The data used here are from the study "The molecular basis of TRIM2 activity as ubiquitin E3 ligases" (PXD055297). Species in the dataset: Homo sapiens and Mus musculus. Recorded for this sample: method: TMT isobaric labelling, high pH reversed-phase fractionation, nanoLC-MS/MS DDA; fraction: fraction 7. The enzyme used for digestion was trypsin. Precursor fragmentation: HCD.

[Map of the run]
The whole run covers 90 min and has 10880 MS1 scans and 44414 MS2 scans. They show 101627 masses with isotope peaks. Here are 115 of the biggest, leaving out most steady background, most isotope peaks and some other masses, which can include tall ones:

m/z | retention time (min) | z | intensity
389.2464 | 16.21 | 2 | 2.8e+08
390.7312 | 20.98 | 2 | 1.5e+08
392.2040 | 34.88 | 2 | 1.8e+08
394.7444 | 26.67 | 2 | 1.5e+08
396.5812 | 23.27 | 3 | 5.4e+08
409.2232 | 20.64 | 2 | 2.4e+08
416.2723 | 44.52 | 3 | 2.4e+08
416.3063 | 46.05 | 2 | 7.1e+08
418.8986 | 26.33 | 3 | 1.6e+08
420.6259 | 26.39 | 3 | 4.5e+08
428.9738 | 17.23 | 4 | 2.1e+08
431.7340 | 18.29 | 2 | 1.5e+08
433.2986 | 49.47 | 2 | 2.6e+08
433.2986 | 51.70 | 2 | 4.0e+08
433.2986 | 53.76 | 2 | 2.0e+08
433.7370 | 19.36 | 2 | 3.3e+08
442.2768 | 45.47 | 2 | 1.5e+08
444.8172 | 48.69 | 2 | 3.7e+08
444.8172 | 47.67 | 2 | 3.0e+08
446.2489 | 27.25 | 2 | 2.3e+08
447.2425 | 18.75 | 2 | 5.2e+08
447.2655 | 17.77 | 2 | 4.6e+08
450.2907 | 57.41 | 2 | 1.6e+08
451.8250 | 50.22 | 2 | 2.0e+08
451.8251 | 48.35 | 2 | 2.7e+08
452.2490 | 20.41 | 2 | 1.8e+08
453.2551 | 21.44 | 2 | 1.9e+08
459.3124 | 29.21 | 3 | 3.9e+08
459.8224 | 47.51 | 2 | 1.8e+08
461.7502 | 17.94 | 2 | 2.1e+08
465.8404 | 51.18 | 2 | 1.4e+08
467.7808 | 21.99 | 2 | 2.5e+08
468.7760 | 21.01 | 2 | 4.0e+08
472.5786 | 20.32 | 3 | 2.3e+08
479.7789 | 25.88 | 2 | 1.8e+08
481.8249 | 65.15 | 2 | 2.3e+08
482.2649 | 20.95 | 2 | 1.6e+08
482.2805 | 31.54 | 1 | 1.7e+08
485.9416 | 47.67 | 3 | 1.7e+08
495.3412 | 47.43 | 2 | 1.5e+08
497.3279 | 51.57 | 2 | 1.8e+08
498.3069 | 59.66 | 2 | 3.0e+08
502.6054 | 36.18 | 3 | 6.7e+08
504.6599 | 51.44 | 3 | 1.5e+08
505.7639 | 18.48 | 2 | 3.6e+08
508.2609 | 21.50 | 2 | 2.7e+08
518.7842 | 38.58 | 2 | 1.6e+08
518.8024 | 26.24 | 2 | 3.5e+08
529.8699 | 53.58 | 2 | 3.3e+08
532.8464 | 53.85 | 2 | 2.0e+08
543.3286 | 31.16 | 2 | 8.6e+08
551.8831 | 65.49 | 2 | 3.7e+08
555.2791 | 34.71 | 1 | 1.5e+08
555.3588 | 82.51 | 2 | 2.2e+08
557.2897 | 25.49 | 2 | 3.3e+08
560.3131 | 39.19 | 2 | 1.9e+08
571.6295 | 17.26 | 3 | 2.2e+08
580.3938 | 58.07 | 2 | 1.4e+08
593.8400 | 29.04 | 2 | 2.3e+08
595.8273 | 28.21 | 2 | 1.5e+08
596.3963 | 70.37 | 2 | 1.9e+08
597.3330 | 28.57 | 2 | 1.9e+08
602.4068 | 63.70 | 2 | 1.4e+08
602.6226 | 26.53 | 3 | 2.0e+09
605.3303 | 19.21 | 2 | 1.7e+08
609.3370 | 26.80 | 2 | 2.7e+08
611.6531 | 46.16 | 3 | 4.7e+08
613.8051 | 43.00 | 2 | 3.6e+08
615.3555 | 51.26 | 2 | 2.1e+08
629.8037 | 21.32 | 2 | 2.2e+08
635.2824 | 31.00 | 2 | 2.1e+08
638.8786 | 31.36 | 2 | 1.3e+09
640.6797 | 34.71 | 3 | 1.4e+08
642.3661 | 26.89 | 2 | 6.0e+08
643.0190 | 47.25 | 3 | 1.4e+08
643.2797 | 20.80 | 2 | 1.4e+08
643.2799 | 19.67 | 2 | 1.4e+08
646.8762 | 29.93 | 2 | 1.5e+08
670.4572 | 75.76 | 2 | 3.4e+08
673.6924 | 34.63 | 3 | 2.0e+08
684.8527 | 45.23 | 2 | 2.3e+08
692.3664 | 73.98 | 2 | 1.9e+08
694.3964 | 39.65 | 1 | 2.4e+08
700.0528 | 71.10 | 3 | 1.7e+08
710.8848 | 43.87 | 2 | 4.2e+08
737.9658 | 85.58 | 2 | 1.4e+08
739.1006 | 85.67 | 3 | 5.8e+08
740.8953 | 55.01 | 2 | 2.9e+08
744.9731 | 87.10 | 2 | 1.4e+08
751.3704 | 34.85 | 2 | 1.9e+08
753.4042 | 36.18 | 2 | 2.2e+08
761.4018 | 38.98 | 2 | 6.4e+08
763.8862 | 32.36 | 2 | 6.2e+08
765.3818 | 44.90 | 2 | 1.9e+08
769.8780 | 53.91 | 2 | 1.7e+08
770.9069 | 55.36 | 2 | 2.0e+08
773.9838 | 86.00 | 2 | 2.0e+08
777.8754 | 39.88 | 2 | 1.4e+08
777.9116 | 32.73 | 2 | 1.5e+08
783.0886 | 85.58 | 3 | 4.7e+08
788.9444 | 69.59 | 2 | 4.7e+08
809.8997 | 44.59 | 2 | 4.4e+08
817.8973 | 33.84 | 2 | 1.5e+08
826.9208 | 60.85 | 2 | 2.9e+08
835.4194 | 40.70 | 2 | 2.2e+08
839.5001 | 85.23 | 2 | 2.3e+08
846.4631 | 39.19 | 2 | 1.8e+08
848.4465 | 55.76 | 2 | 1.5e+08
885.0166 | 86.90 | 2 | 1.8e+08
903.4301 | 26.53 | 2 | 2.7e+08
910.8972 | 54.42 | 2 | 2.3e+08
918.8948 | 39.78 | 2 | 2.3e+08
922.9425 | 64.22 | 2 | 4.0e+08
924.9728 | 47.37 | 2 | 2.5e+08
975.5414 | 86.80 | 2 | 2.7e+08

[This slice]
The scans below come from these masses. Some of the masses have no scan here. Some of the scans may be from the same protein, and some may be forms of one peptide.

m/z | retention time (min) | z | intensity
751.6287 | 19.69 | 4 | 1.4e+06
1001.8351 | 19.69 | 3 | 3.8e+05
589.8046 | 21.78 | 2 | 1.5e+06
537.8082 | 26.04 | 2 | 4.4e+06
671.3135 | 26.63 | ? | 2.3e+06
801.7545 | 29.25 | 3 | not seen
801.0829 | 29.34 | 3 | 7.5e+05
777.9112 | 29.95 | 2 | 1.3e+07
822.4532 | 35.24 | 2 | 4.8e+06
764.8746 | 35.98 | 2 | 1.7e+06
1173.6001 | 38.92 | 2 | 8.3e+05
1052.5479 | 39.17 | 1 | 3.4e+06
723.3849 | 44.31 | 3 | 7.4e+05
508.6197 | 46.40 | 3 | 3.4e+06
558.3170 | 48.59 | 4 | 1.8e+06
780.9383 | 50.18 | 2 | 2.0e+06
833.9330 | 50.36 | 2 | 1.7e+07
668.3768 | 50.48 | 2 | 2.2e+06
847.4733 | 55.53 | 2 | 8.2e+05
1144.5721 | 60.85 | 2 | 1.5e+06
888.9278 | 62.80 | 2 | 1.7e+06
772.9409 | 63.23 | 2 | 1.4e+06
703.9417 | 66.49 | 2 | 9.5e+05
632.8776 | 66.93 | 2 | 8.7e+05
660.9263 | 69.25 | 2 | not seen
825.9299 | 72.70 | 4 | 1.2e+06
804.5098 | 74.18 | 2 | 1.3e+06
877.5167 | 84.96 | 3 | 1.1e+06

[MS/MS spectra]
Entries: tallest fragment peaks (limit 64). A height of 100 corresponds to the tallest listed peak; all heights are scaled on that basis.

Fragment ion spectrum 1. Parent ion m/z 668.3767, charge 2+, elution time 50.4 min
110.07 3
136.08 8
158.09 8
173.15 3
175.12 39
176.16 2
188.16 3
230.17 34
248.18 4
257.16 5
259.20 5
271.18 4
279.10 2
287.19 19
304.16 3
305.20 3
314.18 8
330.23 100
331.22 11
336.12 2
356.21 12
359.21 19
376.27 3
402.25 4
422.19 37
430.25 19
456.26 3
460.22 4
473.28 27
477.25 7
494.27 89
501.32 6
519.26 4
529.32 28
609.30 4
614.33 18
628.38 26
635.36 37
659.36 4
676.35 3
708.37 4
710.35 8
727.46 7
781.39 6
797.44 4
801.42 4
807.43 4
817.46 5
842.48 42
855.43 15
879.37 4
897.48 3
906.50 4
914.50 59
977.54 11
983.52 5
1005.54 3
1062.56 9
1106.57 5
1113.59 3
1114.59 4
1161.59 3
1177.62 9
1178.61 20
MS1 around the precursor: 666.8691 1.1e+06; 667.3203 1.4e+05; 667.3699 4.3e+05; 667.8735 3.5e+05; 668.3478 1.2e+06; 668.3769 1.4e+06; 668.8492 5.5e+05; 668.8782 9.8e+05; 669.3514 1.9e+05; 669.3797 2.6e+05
Labelled peaks:
- y1, 175.12
- y4, 494.27
- y5, 609.30
- y6, 708.37
- y7, 807.43
- y8, 906.50
- y9, 977.54
- b1, 359.21
- b2, 430.25
- b3, 529.32
- b4, 628.38
- b5, 727.46
- b6, 842.48
- b7, 1005.54
- b8, 1062.56
- y1-17, 158.09
- y2-17, 257.16
- y3-17, 314.18
- y4-17, 477.25
- a1, 331.22
- a2, 402.25
- a3, 501.32
- DY internal, 279.10
- DYG internal, 336.12
- Imm-Y, 136.08
- whole tag, 230.17
Sequences that fit:
1. [+229.1629]-EAVVVDYGVR | 99%
From: Alpha-mannosidase 2x (Man2a2, Q8BRK9)

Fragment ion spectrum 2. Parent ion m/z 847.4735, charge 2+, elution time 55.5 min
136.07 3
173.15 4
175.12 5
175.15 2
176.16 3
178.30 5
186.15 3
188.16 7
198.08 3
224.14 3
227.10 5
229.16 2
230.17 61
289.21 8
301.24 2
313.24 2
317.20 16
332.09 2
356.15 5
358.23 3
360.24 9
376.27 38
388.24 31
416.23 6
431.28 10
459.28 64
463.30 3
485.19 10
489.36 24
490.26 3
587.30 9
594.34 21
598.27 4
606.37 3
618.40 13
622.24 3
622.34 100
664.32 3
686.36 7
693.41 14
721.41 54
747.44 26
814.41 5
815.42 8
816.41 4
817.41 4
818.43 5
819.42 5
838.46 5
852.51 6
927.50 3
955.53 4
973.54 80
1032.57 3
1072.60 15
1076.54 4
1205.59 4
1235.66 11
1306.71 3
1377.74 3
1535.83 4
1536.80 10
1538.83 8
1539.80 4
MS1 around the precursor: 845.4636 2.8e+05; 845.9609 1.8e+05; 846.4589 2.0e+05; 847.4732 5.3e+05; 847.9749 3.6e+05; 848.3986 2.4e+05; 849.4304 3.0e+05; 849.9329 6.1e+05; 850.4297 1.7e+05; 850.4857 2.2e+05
Labelled peaks:
- y1, 376.27
- y2, 489.36
- y3, 618.40
- y4, 747.44
- y6, 973.54
- y7, 1072.60
- y8, 1235.66
- y9, 1306.71
- y10, 1377.74
- b1, 317.20
- b2, 388.24
- b3, 459.28
- b4, 622.34
- b5, 721.41
- b8, 1076.54
- b9, 1205.59
- y6-18, 955.53
- a1, 289.21
- a2, 360.24
- a3, 431.28
- a4, 594.34
- a5, 693.41
- precursor-18^2+, 838.46
- PE internal, 227.10
- PEE internal, 356.15
- PEEE internal, 485.19
- Imm-Y, 136.07
- whole tag, 230.17
Sequences that fit:
1. [+229.1629]-SAAYVPEEELK[+229.1629] | 99%
From: Teashirt homolog 1 (Tshz1, Q5DTH5)

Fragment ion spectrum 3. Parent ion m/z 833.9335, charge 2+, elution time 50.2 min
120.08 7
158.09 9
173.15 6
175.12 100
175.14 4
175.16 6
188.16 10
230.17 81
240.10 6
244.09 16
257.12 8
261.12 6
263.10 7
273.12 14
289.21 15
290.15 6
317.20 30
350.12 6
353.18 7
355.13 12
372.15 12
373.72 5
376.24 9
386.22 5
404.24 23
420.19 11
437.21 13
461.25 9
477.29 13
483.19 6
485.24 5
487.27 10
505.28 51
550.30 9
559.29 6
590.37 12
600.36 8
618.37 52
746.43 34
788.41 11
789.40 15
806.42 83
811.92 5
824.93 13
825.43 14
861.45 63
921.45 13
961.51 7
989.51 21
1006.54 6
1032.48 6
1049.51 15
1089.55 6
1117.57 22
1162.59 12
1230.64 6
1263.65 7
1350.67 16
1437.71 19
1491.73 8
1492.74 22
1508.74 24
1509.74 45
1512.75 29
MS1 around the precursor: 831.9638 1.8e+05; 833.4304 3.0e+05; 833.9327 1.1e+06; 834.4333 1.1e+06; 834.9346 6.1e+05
Labelled peaks:
- y1, 175.12
- y2, 290.15
- y3, 437.21
- y4, 550.30
- y6, 806.42
- y7, 921.45
- y8, 1049.51
- y9, 1162.59
- y10, 1263.65
- y11, 1350.67
- b1, 317.20
- b2, 404.24
- b3, 505.28
- b4, 618.37
- b5, 746.43
- b6, 861.45
- b7, 989.51
- b8, 1117.57
- y1-17, 158.09
- y2-17, 273.12
- y3-17, 420.19
- y6-18, 788.41
- y8-17, 1032.48
- b2-18, 386.22
- b3-18, 487.27
- b4-18, 600.36
- a1, 289.21
- a2, 376.24
- a3, 477.29
- a4, 590.37
- precursor-18^2+, 824.93
- precursor-17^2+, 825.43
- QD internal, 244.09
- QQ internal, 257.12
- FD internal, 263.10
- QDQ internal, 372.15
- IQDQ internal, 485.24
- Imm-F, 120.08
- whole tag, 230.17
Sequences that fit:
1. [+229.1629]-SSTIQDQQLFDR | 99%
From: Actin-binding protein WASF1 (Wasf1, Q8R5H6)

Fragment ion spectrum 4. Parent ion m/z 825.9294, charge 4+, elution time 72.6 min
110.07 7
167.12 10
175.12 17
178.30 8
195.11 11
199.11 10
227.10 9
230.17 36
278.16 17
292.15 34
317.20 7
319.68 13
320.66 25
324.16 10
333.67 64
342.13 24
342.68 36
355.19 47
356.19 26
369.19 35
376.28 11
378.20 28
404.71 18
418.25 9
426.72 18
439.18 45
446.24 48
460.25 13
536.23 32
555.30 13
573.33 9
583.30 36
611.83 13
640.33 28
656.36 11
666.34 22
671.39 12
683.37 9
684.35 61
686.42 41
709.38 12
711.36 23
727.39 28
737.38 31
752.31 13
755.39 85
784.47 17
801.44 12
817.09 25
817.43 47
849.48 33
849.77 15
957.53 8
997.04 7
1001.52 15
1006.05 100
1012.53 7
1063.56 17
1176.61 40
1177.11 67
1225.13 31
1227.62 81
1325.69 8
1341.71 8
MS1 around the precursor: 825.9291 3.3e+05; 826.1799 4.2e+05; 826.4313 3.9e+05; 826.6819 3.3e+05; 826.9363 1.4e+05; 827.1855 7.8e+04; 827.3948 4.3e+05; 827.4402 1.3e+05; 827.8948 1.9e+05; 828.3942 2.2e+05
Labelled peaks:
- y1, 175.12
- y4, 460.25
- y5, 573.33
- y6, 686.42
- y7, 801.44
- y9, 1001.52
- y11, 1227.62
- y13^2+, 849.48
- y16^2+, 1006.05
- y17^2+, 1063.56
- y17^3+, 709.38
- y19^2+, 1176.61
- y20^2+, 1225.13
- y20^3+, 817.09
- b1, 317.20
- b2, 446.24
- b3, 583.30
- b3^2+, 292.15
- b4, 684.35
- b4^2+, 342.68
- b5, 755.39
- b5^2+, 378.20
- b6^2+, 426.72
- y16-18^2+, 997.04
- b4-18, 666.34
- b4-18^2+, 333.67
- b5-18, 737.38
- b5-18^2+, 369.19
- b18-18^2+, 1177.11
- a2, 418.25
- a3, 555.30
- a4, 656.36
- a5, 727.39
- PP-28 internal, 167.12
- PP internal, 195.11
- PT internal, 199.11
- PE internal, 227.10
- PPE internal, 324.16
- PED internal, 342.13
- PPED internal, 439.18
- PPPED internal, 536.23
- PTDK[+229.1629] internal, 671.39
- PTDK[+229.1629]I internal, 784.47
- Imm-H, 110.07
- whole tag, 230.17
- y20^3+ 13C, 817.43
Sequences that fit:
1. [+229.1629]-SEHTAPPPEDPTDK[+229.1629]IPEAEDLLGVER | 99%
From: Zinc finger protein 512B (Zfp512b, B7ZCR6)

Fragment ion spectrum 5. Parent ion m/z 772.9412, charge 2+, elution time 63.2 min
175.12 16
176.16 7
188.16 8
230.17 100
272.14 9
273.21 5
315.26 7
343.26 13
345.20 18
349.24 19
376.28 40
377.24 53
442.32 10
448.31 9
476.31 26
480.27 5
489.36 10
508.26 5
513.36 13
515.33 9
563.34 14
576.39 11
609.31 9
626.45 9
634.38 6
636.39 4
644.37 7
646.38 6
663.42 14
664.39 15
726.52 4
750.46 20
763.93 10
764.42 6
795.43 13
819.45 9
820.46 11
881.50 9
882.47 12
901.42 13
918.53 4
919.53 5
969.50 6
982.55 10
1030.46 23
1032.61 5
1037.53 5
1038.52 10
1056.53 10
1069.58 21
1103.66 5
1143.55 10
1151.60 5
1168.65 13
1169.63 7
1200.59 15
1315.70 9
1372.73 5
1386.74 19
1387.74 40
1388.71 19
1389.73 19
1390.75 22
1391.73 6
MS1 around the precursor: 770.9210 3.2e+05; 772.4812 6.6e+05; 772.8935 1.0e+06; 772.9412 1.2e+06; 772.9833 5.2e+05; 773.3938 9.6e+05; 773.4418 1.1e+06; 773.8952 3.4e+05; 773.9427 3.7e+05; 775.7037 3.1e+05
Labelled peaks:
- y1, 376.28
- y2, 489.36
- y3, 576.39
- y4, 663.42
- y5, 750.46
- y6, 881.50
- y7, 982.55
- y8, 1069.58
- y9, 1168.65
- b1, 377.24
- b2, 476.31
- b3, 563.34
- b4, 664.39
- b5, 795.43
- b6, 882.47
- b7, 969.50
- b8, 1056.53
- b4-18, 646.38
- b8-18, 1038.52
- b9-18, 1151.60
- a1, 349.24
- a2, 448.31
- a4, 636.39
- precursor-18^2+, 763.93
- whole tag, 230.17
Sequences that fit:
1. [+229.1629]-FVSTMSSSIK[+229.1629] | 99%
From: Core histone macro-H2A.1 (Macroh2a1, Q9QZQ8)

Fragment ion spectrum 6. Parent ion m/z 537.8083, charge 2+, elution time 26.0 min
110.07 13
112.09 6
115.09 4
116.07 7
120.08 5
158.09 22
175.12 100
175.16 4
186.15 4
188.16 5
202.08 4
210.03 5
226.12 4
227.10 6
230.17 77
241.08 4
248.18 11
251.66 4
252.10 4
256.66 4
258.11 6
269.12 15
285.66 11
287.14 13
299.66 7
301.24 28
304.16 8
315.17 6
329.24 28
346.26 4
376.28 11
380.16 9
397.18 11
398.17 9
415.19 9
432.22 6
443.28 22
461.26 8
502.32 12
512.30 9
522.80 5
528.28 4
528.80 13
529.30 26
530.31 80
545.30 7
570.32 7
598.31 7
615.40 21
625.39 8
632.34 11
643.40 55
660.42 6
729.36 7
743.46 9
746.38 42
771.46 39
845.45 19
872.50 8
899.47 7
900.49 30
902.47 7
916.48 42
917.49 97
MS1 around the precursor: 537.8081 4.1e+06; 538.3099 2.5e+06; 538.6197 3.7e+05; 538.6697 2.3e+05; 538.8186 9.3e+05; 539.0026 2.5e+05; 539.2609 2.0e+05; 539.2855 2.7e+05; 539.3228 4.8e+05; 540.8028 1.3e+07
Labelled peaks:
- y1, 175.12
- y2, 304.16
- y3, 432.22
- y4, 545.30
- y5, 632.34
- y6, 746.38
- b1, 329.24
- b2, 443.28
- b3, 530.31
- b4, 643.40
- b5, 771.46
- y1-17, 158.09
- y2-17, 287.14
- y3-17, 415.19
- y4-17, 528.28
- y6-17, 729.36
- b3-18, 512.30
- b4-18, 625.39
- a1, 301.24
- a3, 502.32
- a4, 615.40
- a5, 743.46
- precursor-18^2+, 528.80
- precursor-17^2+, 529.30
- NS internal, 202.08
- QE internal, 258.11
- NSL internal, 315.17
- Imm-R-17, 112.09
- whole tag, 230.17
Sequences that fit:
1. [+229.1629]-VNSLQER | 99%
From: Actin-binding protein WASF1 (Wasf1, Q8R5H6)

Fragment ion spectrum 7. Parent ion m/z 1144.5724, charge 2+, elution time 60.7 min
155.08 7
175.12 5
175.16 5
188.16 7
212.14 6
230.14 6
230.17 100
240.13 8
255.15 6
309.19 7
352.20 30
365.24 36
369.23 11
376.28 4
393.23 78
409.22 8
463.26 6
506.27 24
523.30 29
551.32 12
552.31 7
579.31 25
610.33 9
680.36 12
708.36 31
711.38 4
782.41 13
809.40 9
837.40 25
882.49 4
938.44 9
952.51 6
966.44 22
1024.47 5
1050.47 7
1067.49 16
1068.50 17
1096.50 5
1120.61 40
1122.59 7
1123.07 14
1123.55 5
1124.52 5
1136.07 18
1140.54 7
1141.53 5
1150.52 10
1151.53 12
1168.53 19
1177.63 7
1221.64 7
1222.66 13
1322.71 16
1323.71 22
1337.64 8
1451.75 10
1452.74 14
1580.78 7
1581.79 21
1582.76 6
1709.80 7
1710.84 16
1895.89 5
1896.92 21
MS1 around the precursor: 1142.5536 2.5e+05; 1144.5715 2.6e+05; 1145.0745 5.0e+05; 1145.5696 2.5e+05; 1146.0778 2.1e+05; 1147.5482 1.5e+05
Labelled peaks:
- y1, 175.12
- y3, 369.23
- y5, 523.30
- y6, 610.33
- y7, 711.38
- y8, 782.41
- y10, 952.51
- y12, 1120.61
- y13, 1221.64
- y14, 1322.71
- y15, 1451.75
- y16, 1580.78
- y18, 1895.89
- b1, 393.23
- b2, 579.31
- b3, 708.36
- b4, 837.40
- b5, 966.44
- b6, 1067.49
- b7, 1168.53
- y2-17, 255.15
- y3-17, 352.20
- y4-17, 409.22
- y5-17, 506.27
- b7-18, 1150.52
- a1, 365.24
- a2, 551.32
- a3, 680.36
- a4, 809.40
- a7, 1140.54
- precursor-17^2+, 1136.07
- PG internal, 155.08
- PAA internal, 240.13
- whole tag, 230.17
- b6 13C, 1068.50
- b7-18 13C, 1151.53
- y14 13C, 1323.71
- y15 13C, 1452.74
Sequences that fit:
1. [+229.1629]-YWEEETTPAAVATSPGPPR | 99%
From: WD repeat-containing protein 46 (Wdr46, Q9Z0H1)

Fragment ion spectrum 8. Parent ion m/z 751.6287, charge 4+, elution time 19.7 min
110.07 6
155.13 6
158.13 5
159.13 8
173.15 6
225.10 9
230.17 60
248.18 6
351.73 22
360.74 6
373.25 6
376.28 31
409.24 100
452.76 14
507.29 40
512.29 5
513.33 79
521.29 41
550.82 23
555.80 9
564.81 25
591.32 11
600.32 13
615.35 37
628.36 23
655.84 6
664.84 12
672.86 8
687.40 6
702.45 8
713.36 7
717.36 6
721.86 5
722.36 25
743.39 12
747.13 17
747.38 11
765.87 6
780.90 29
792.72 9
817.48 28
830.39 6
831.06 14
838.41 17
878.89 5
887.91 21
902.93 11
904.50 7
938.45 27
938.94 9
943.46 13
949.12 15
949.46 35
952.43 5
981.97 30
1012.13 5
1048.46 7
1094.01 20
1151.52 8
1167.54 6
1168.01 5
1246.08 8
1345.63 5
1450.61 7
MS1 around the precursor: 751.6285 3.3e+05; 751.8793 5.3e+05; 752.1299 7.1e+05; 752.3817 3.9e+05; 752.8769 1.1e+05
Labelled peaks:
- y1, 376.28
- y2, 513.33
- y3, 628.36
- y4, 743.39
- y6^2+, 615.35
- y7^2+, 672.86
- y9^2+, 780.90
- y10^2+, 838.41
- y11^2+, 902.93
- y12^2+, 938.45
- y13^2+, 981.97
- y15^2+, 1094.01
- y16^2+, 1151.52
- b2, 702.45
- b2^2+, 351.73
- b3, 817.48
- b3^2+, 409.24
- b4, 904.50
- b4^2+, 452.76
- b5^2+, 521.29
- b6^2+, 564.81
- b7^2+, 600.32
- b8^2+, 664.84
- b9^2+, 722.36
- b10^2+, 765.87
- b11^2+, 830.39
- b12^2+, 887.91
- b13^2+, 952.43
- b15^3+, 792.72
- b16^2+, 1246.08
- b16^3+, 831.06
- b5-18^2+, 512.29
- b6-18^2+, 555.80
- b7-18^2+, 591.32
- b8-18^2+, 655.84
- b9-18^2+, 713.36
- precursor-18^4+, 747.13
- SH internal, 225.10
- DEK[+229.1629]D internal, 717.36
- Imm-H, 110.07
- whole tag, 230.17
- precursor-18^4+ 13C, 747.38
Sequences that fit:
1. [+229.1629]-K[+229.1629]DDSHSAEDSEDEK[+229.1629]DDHK[+229.1629] | 99%
From: Nuclear ubiquitous casein and cyclin-dependent kinase substrate 1 (Nucks1, Q80XU3)

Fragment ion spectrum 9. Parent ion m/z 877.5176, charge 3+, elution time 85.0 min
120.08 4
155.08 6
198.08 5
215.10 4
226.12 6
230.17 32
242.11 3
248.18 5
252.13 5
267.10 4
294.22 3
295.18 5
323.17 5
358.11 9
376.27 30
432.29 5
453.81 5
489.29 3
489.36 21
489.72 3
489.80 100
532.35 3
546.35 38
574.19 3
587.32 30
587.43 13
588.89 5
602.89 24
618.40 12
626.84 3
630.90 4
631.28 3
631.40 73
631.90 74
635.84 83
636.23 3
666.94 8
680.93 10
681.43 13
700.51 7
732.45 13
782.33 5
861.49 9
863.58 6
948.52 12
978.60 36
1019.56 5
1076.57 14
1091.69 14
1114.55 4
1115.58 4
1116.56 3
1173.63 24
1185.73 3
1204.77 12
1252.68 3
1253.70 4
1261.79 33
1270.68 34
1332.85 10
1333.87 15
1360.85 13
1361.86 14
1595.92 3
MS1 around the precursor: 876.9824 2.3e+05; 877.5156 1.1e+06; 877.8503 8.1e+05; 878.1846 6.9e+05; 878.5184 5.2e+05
Labelled peaks:
- y1, 376.27
- y2, 489.36
- y3, 618.40
- y4, 732.45
- y5, 861.49
- y6, 948.52
- y7, 1019.56
- y8, 1076.57
- y9, 1173.63
- y9^2+, 587.32
- y10, 1270.68
- y10^2+, 635.84
- b1, 587.43
- b1^2+, 294.22
- b2, 700.51
- b3, 863.58
- b3^2+, 432.29
- b4, 978.60
- b4^2+, 489.80
- b5, 1091.69
- b5^2+, 546.35
- b6, 1204.77
- b6^2+, 602.89
- b7, 1261.79
- b7^2+, 631.40
- b8, 1360.85
- b8^2+, 680.93
- y10-18, 1252.68
- y10-18^2+, 626.84
- a8, 1332.85
- PG internal, 155.08
- PGA internal, 226.12
- PPG internal, 252.13
- PPGA internal, 323.17
- whole tag, 230.17
- b7^2+ 13C, 631.90
- b8^2+ 13C, 681.43
- a8 13C, 1333.87
- b8 13C, 1361.86
Sequences that fit:
1. [+229.1629]-K[+229.1629]LYDILGVPPGASENELK[+229.1629] | 99%
From: DnaJ homolog subfamily A member 2 (Dnaja2, Q9QYJ0)

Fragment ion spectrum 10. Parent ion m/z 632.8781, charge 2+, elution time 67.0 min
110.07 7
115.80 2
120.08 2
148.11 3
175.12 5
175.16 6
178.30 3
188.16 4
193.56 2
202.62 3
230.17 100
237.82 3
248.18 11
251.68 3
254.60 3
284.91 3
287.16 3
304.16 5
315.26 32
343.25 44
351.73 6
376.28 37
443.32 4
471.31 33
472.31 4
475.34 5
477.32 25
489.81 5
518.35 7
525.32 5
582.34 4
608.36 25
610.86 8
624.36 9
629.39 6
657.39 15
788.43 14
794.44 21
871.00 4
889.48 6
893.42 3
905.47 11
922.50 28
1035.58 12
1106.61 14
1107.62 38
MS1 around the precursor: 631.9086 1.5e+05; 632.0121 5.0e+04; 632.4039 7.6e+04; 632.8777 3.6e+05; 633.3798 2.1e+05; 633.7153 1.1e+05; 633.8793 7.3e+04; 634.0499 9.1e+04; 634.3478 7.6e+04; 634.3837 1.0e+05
Labelled peaks:
- y1, 376.28
- y2, 477.32
- y5, 794.44
- y6, 922.50
- b1, 343.25
- b2, 471.31
- b5, 788.43
- b6, 889.48
- y6-17, 905.47
- b3-18, 582.34
- a1, 315.26
- a2, 443.32
- precursor-17^2+, 624.36
- whole tag, 230.17
Sequences that fit:
1. [+229.1629]-LQETSTK[+229.1629] | 75%
2. something else | 25%
From: DNA polymerase zeta catalytic subunit (Rev3l, Q61493) (or a close relative), if the peptide is right

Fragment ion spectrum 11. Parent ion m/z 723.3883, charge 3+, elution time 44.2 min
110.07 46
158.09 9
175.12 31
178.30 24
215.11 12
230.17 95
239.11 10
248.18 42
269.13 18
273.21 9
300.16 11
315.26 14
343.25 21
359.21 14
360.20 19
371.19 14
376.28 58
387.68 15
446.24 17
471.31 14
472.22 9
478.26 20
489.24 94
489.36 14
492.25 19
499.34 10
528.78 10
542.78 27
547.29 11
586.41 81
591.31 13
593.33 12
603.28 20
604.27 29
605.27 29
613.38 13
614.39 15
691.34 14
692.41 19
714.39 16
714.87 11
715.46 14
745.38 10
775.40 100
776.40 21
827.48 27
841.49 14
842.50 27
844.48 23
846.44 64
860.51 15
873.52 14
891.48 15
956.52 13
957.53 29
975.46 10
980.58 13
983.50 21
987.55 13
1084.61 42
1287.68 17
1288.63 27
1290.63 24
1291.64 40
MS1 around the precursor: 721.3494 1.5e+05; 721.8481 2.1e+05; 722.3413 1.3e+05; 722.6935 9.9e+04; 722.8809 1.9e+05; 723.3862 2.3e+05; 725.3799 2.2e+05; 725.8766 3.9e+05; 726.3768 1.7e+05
Labelled peaks:
- y1, 376.28
- y2, 489.36
- y3, 586.41
- y4, 715.46
- y6, 873.52
- y7, 987.55
- y8, 1084.61
- y9^2+, 593.33
- b1, 359.21
- b2, 446.24
- b3, 547.29
- b5, 775.40
- b6, 846.44
- b7, 983.50
- b7^2+, 492.25
- b8^2+, 542.78
- b9^2+, 591.31
- PNG internal, 269.13
- LDA internal, 300.16
- Imm-H, 110.07
- whole tag, 230.17
Sequences that fit:
1. [+229.1629]-ESTLDAHTPNGTEPLK[+229.1629] | 99%
From: Teashirt homolog 1 (Tshz1, Q5DTH5)

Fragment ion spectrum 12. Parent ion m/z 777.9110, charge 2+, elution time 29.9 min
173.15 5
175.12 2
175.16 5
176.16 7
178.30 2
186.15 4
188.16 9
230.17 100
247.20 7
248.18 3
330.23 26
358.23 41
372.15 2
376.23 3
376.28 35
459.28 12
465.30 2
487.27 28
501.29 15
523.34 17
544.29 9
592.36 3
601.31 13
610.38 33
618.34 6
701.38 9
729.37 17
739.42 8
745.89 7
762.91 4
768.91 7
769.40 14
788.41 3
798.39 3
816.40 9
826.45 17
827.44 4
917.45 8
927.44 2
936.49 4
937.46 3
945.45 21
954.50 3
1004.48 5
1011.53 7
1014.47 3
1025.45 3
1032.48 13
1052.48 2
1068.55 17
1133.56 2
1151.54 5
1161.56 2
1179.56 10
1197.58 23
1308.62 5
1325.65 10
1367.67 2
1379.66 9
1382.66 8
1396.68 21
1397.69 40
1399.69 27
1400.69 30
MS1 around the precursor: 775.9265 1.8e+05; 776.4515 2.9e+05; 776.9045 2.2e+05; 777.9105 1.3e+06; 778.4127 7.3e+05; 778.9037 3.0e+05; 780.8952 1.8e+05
Labelled peaks:
- y1, 376.28
- y2, 523.34
- y3, 610.38
- y4, 739.42
- y5, 826.45
- y6, 954.50
- y7, 1011.53
- y8, 1068.55
- b1, 358.23
- b2, 487.27
- b3, 544.29
- b4, 601.31
- b5, 729.37
- b6, 816.40
- b7, 945.45
- b8, 1032.48
- b9, 1179.56
- y3-18, 592.36
- b6-18, 798.39
- b7-18, 927.44
- b8-18, 1014.47
- a1, 330.23
- a2, 459.28
- a5, 701.38
- a6, 788.41
- a7, 917.45
- a8, 1004.48
- precursor-18^2+, 768.91
- precursor-17^2+, 769.40
- EGGQ internal, 372.15
- whole tag, 230.17
Sequences that fit:
1. [+229.1629]-QEGGQSESFK[+229.1629] | 99%
From: Probable ATP-dependent RNA helicase DDX46 (Ddx46, Q569Z5)

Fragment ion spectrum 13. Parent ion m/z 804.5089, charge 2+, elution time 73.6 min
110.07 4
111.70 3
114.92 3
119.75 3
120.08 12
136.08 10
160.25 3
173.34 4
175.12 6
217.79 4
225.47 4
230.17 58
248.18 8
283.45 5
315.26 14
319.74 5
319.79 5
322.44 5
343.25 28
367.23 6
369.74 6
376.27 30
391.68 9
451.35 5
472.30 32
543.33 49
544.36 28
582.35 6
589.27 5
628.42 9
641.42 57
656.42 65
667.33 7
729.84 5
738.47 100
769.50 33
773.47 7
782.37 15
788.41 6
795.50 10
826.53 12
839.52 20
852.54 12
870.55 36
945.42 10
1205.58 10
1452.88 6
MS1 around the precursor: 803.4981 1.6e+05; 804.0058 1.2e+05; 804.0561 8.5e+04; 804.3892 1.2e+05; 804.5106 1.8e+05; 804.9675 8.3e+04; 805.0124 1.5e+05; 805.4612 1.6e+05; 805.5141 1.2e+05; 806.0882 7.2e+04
Labelled peaks:
- y1, 376.27
- y3, 544.36
- y4, 641.42
- y5, 738.47
- y5^2+, 369.74
- y6, 839.52
- b1, 343.25
- b2, 472.30
- b3, 543.33
- b4, 656.42
- b5, 769.50
- b6, 870.55
- b6-18, 852.54
- a1, 315.26
- a4, 628.42
- precursor-18^2+, 795.50
- whole tag, 230.17
Sequences that fit:
1. [+229.1629]-LEAIITPPPAK[+229.1629] | 99%
From: Core histone macro-H2A.1 (Macroh2a1, Q9QZQ8)

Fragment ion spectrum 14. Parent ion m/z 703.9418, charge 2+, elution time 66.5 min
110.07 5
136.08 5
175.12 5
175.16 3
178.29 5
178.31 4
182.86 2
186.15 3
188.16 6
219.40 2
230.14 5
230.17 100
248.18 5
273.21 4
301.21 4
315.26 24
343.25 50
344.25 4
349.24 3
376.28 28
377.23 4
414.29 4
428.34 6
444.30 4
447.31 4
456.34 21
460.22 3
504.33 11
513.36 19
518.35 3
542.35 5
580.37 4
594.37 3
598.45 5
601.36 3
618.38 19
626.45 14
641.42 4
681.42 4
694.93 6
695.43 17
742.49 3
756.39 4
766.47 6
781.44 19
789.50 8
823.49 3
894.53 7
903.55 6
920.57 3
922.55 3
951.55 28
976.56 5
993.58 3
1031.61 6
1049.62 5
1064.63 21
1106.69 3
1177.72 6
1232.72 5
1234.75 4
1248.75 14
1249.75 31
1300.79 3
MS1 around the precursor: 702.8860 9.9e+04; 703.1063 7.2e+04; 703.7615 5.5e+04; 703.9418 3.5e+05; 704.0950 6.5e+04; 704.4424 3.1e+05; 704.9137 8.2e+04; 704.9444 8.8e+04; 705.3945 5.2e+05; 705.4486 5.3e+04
Labelled peaks:
- y1, 376.28
- y2, 504.33
- y3, 618.38
- y4, 781.44
- y5, 894.53
- y6, 951.55
- y7, 1064.63
- b1, 343.25
- b2, 456.34
- b3, 513.36
- b4, 626.45
- b5, 789.50
- b6, 903.55
- b7, 1031.61
- y3-17, 601.36
- a1, 315.26
- a2, 428.34
- a4, 598.45
- precursor-18^2+, 694.93
- precursor-17^2+, 695.43
- Imm-Y, 136.08
- whole tag, 230.17
Sequences that fit:
1. [+229.1629]-LIGLYNQK[+229.1629] | 99%
From: Synaptic vesicle membrane protein VAT-1 homolog-like (Vat1l, Q80TB8)

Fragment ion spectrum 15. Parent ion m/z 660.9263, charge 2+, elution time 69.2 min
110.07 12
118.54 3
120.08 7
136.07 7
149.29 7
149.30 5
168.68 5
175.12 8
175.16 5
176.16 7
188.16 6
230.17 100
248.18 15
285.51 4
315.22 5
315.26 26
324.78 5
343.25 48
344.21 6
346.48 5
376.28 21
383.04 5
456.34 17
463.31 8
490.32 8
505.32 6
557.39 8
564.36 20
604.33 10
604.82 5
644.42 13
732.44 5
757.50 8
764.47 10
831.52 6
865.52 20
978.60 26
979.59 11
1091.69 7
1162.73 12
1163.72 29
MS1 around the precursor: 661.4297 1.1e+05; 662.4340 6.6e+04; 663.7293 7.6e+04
Labelled peaks:
- y1, 376.28
- y2, 463.31
- y3, 564.36
- y5, 764.47
- y6, 865.52
- y7, 978.60
- b1, 343.25
- b2, 456.34
- b3, 557.39
- b4, 644.42
- b5, 757.50
- a1, 315.26
- whole tag, 230.17
Sequences that fit:
1. [+229.1629]-LLTSITSK[+229.1629] | 99%
From: Anillin (Anln, Q8K298)

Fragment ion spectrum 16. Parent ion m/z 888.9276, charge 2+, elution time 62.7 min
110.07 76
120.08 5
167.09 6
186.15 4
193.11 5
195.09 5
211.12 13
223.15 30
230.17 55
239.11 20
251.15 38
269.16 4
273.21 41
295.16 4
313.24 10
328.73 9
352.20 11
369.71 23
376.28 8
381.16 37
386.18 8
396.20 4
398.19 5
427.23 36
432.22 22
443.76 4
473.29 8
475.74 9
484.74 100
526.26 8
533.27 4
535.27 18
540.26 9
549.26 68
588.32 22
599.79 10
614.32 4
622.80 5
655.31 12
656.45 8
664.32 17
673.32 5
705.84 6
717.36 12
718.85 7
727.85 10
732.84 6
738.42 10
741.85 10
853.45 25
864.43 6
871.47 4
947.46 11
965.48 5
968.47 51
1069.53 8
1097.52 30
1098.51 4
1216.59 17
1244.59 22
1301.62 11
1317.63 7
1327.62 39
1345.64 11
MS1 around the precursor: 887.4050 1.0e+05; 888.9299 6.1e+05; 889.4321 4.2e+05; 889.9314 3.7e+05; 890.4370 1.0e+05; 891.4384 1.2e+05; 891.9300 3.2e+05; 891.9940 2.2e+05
Labelled peaks: no assignments
Sequences that fit: unassigned

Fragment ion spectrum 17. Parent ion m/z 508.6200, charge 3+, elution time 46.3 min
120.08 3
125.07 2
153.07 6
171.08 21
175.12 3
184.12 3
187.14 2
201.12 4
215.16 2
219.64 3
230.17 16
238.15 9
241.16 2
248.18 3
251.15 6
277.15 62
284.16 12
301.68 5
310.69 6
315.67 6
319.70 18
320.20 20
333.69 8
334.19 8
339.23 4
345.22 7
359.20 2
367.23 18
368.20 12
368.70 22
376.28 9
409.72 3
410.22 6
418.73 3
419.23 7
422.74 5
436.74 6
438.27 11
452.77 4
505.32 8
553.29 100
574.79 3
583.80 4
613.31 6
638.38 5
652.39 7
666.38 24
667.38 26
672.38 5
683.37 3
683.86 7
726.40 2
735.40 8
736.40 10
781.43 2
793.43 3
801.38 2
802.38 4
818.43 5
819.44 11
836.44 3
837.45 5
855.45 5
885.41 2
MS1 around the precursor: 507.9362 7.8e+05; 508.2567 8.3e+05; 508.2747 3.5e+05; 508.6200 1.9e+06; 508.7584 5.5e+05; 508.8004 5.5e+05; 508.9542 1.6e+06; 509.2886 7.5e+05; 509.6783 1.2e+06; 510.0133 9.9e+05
Labelled peaks:
- y1, 376.28
- y2, 505.32
- y3, 652.39
- y4, 781.43
- b2^2+, 251.15
- b3^2+, 315.67
- b5^2+, 436.74
- b7^2+, 574.79
- b3-17, 613.31
- b4-17, 726.40
- b5-17, 855.45
- Imm-F, 120.08
- whole tag, 230.17
Sequences that fit:
1. [+229.1629]-RDELEFEK[+229.1629] | 90%
From: Fasciculation and elongation protein zeta-1 (Fez1, Q8K0X8) (or a close relative)

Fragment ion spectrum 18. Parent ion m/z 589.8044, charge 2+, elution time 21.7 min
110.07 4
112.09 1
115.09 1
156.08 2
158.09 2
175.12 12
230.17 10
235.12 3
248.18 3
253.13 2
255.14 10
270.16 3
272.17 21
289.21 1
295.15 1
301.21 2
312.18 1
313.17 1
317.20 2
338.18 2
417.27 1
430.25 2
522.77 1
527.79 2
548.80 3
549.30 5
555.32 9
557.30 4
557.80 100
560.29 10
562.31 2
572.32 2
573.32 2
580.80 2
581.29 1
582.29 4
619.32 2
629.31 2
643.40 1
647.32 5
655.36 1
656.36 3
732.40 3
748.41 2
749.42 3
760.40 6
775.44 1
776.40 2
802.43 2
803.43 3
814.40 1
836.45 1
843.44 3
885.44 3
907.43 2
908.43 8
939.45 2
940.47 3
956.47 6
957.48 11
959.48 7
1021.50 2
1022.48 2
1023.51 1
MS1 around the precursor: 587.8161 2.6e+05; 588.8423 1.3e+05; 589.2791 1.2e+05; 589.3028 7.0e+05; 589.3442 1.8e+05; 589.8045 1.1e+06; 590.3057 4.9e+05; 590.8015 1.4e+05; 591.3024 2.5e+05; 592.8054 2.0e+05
Labelled peaks:
- y1, 175.12
- y2, 272.17
- y5, 619.32
- b1, 317.20
- b3, 560.29
- b4, 647.32
- b5, 760.40
- b6, 907.43
- y1-17, 158.09
- y2-17, 255.14
- y5-64, 555.32
- b4-18, 629.31
- b6-64, 843.44
- a1, 289.21
- a2, 417.27
- a5, 732.40
- precursor-64^2+, 557.80
- precursor-18^2+, 580.80
- precursor-17^2+, 581.29
- Imm-R-17, 112.09
- whole tag, 230.17
Sequences that fit:
1. [+229.1629]-SQDSLM[+15.9949]PR | 99%
From: Zinc finger protein 512B (Zfp512b, B7ZCR6)

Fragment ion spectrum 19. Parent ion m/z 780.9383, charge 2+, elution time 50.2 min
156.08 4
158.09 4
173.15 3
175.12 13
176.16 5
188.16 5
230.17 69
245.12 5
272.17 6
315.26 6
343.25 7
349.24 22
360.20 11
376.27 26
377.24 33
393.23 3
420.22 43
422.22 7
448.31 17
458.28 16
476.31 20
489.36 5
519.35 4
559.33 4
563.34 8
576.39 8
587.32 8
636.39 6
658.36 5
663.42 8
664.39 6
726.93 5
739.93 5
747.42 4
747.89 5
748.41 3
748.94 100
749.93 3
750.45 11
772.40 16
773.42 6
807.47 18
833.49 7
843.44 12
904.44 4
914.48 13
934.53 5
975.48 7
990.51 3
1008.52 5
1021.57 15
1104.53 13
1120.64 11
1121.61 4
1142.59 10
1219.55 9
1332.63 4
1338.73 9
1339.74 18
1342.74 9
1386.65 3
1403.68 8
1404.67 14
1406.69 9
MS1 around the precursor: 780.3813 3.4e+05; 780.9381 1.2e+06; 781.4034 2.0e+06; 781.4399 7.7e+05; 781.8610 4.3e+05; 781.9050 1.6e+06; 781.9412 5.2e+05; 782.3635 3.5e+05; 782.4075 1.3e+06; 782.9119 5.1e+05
Relative to scan 5, the neutral mass is about 15.99 Da heavier. Recurring here: scan 5's b2, b3, b4, y1, y2, y3, y4 and y5.
Labelled peaks:
- y1, 376.27
- y2, 489.36
- y3, 576.39
- y4, 663.42
- y5, 750.45
- b1, 377.24
- b2, 476.31
- b3, 563.34
- b4, 664.39
- y6-64, 833.49
- y7-64, 934.53
- y8-64, 1021.57
- y9-64, 1120.64
- b5-64, 747.42
- b8-64, 1008.52
- a1, 349.24
- a2, 448.31
- a4, 636.39
- precursor-64^2+, 748.94
- whole tag, 230.17
Sequences that fit:
1. [+229.1629]-FVSTM[+15.9949]SSSIK[+229.1629] | 99%
From: Core histone macro-H2A.1 (Macroh2a1, Q9QZQ8)

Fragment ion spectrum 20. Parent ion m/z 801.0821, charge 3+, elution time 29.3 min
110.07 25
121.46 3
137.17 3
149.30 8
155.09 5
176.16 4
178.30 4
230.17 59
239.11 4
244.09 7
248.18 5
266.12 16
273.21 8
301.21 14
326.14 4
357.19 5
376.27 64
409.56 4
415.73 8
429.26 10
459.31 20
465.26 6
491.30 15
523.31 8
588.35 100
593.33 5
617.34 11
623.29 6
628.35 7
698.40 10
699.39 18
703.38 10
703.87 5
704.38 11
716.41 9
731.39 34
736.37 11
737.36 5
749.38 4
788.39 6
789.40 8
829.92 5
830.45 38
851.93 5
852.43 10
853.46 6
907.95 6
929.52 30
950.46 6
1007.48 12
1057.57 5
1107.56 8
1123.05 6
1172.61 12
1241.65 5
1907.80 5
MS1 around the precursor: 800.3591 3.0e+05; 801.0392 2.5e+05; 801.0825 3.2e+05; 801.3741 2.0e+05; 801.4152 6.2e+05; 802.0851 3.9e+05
Labelled peaks:
- y1, 376.27
- y2, 491.30
- y3, 588.35
- y4, 716.41
- y5, 853.46
- b1, 301.21
- b2, 429.26
- b4, 617.34
- b5, 731.39
- b6, 830.45
- b7, 929.52
- b9, 1172.61
- y4-18, 698.40
- y4-17, 699.39
- a1, 273.21
- TH internal, 239.11
- QD internal, 244.09
- HQ internal, 266.12
- Imm-H, 110.07
- whole tag, 230.17
Sequences that fit:
1. [+229.1629]-AQSTNVVQDSTSTHQPDK[+229.1629] | 99%
From: DNA polymerase zeta catalytic subunit (Rev3l, Q61493)

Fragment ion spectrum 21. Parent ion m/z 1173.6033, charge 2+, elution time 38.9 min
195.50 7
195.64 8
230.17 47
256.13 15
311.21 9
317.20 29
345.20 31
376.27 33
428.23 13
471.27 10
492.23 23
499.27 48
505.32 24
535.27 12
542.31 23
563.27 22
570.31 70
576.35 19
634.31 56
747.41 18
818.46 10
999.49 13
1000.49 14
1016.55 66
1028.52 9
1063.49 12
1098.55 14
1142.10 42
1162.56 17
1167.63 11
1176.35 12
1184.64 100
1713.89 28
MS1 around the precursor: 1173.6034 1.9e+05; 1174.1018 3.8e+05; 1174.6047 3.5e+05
Labelled peaks:
- y1, 376.27
- y2, 505.32
- y3, 576.35
- y5, 747.41
- y6, 818.46
- y8, 1016.55
- y10, 1184.64
- b1, 345.20
- b2, 492.23
- b3, 563.27
- b4, 634.31
- b9, 1063.49
- b10, 1162.56
- y10-17, 1167.63
- b2-64, 428.23
- b3-64, 499.27
- b4-64, 570.31
- b9-64, 999.49
- a1, 317.20
- a3, 535.27
- PGT internal, 256.13
- whole tag, 230.17
- b9-64 13C, 1000.49
Sequences that fit:
1. [+229.1629]-DM[+15.9949]AAPGTSSVPAPTAGNAEK[+229.1629] | 99%
From: Probable ATP-dependent RNA helicase DDX46 (Ddx46, Q569Z5)

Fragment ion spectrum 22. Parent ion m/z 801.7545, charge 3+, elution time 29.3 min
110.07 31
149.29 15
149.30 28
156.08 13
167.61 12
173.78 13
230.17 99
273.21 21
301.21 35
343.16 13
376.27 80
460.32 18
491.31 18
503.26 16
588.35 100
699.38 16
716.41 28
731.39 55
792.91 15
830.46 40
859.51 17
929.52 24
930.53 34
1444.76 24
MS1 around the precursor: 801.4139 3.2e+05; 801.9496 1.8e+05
Labelled peaks:
- y1, 376.27
- y2, 491.31
- y3, 588.35
- y4, 716.41
- b1, 301.21
- b5, 731.39
- b6, 830.46
- b7, 929.52
- y4-17, 699.38
- a1, 273.21
- VQD internal, 343.16
- Imm-H, 110.07
- whole tag, 230.17
- b7 13C, 930.53
Sequences that fit:
1. [+229.1629]-AQSTNVVQDSTSTHQPDK[+229.1629] selected as M+2 | 90%
From: DNA polymerase zeta catalytic subunit (Rev3l, Q61493)

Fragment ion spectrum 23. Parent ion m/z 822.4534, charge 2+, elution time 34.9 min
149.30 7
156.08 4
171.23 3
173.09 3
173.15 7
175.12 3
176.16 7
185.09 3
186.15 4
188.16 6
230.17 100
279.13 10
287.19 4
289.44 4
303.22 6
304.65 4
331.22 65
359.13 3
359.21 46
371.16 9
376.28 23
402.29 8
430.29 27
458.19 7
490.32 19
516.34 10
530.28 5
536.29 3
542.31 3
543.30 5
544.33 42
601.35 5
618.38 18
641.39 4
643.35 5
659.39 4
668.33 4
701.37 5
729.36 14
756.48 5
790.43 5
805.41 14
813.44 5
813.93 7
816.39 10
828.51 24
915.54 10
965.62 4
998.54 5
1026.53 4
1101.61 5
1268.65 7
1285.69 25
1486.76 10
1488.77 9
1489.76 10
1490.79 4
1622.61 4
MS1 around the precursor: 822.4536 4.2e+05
Labelled peaks:
- y1, 376.28
- y2, 490.32
- y3, 618.38
- y5, 828.51
- y6, 915.54
- y8, 1101.61
- y10, 1285.69
- y10^2+, 643.35
- b1, 359.21
- b3, 543.30
- b5, 729.36
- b6, 816.39
- b8, 1026.53
- y3-17, 601.35
- a1, 331.22
- a5, 701.37
- precursor-17^2+, 813.93
- PS internal, 185.09
- PSGE internal, 371.16
- PSGES internal, 458.19
- whole tag, 230.17
Sequences that fit:
1. [+229.1629]-EPSGESPIQNK[+229.1629] | 99%
From: Erlin-1 (Erlin1, Q91X78)

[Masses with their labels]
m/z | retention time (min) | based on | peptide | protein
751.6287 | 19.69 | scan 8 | [+229.1629]-K[+229.1629]DDSHSAEDSEDEK[+229.1629]DDHK[+229.1629] | Nucks1
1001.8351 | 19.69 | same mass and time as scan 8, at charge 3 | [+229.1629]-K[+229.1629]DDSHSAEDSEDEK[+229.1629]DDHK[+229.1629] | Nucks1
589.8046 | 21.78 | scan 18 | [+229.1629]-SQDSLM[+15.9949]PR | Zfp512b
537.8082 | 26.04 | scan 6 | [+229.1629]-VNSLQER | Wasf1
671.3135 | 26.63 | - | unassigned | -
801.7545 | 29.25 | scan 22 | [+229.1629]-AQSTNVVQDSTSTHQPDK[+229.1629] selected as M+2 | Rev3l
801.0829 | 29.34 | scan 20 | [+229.1629]-AQSTNVVQDSTSTHQPDK[+229.1629] | Rev3l
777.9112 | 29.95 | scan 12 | [+229.1629]-QEGGQSESFK[+229.1629] | Ddx46
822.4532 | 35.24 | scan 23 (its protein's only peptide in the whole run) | [+229.1629]-EPSGESPIQNK[+229.1629] | Erlin1 (rests on one peptide)
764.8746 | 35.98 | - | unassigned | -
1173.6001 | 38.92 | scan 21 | [+229.1629]-DM[+15.9949]AAPGTSSVPAPTAGNAEK[+229.1629] | Ddx46
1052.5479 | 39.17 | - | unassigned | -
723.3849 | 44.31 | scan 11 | [+229.1629]-ESTLDAHTPNGTEPLK[+229.1629] | Tshz1
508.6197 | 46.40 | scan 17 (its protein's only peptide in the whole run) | [+229.1629]-RDELEFEK[+229.1629] | Fez1 (or a close relative) (rests on one peptide)
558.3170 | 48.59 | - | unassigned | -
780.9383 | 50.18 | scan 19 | [+229.1629]-FVSTM[+15.9949]SSSIK[+229.1629] | Macroh2a1
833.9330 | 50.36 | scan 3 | [+229.1629]-SSTIQDQQLFDR | Wasf1
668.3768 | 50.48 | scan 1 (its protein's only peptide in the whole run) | [+229.1629]-EAVVVDYGVR | Man2a2 (rests on one peptide)
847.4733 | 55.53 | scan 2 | [+229.1629]-SAAYVPEEELK[+229.1629] | Tshz1
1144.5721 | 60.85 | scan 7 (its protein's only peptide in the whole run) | [+229.1629]-YWEEETTPAAVATSPGPPR | Wdr46 (rests on one peptide)
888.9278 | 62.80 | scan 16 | unassigned | -
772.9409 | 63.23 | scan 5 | [+229.1629]-FVSTMSSSIK[+229.1629] | Macroh2a1
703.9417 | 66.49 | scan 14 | [+229.1629]-LIGLYNQK[+229.1629] | Vat1l
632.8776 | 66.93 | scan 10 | [+229.1629]-LQETSTK[+229.1629] (uncertain) | Rev3l (or a close relative), if the peptide is right
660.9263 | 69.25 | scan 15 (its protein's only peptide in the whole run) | [+229.1629]-LLTSITSK[+229.1629] | Anln (rests on one peptide)
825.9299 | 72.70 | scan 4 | [+229.1629]-SEHTAPPPEDPTDK[+229.1629]IPEAEDLLGVER | Zfp512b
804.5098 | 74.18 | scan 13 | [+229.1629]-LEAIITPPPAK[+229.1629] | Macroh2a1
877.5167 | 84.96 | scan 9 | [+229.1629]-K[+229.1629]LYDILGVPPGASENELK[+229.1629] | Dnaja2

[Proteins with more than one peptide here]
- Scans 2 and 11: 2 peptides of Teashirt homolog 1 (Tshz1, Q5DTH5). These scans cover residues 12-22 and 711-726 of its 1084 residues.
- Scans 3 and 6: 2 peptides of Actin-binding protein WASF1 (Wasf1, Q8R5H6). These scans cover residues 66-72 and 103-114 of its 559 residues.
- Scans 4 and 18: 2 peptides of Zinc finger protein 512B (Zfp512b, B7ZCR6). These scans cover residues 628-653 and 801-808 of its 869 residues.
- Scans 5, 13 and 19: 2 peptides of Core histone macro-H2A.1 (Macroh2a1, Q9QZQ8). These scans cover residues 124-134 and 335-344 of its 369 residues.
- Scans 12 and 21: 2 peptides of Probable ATP-dependent RNA helicase DDX46 (Ddx46, Q569Z5). These scans cover residues 829-848 and 922-931 of its 1032 residues.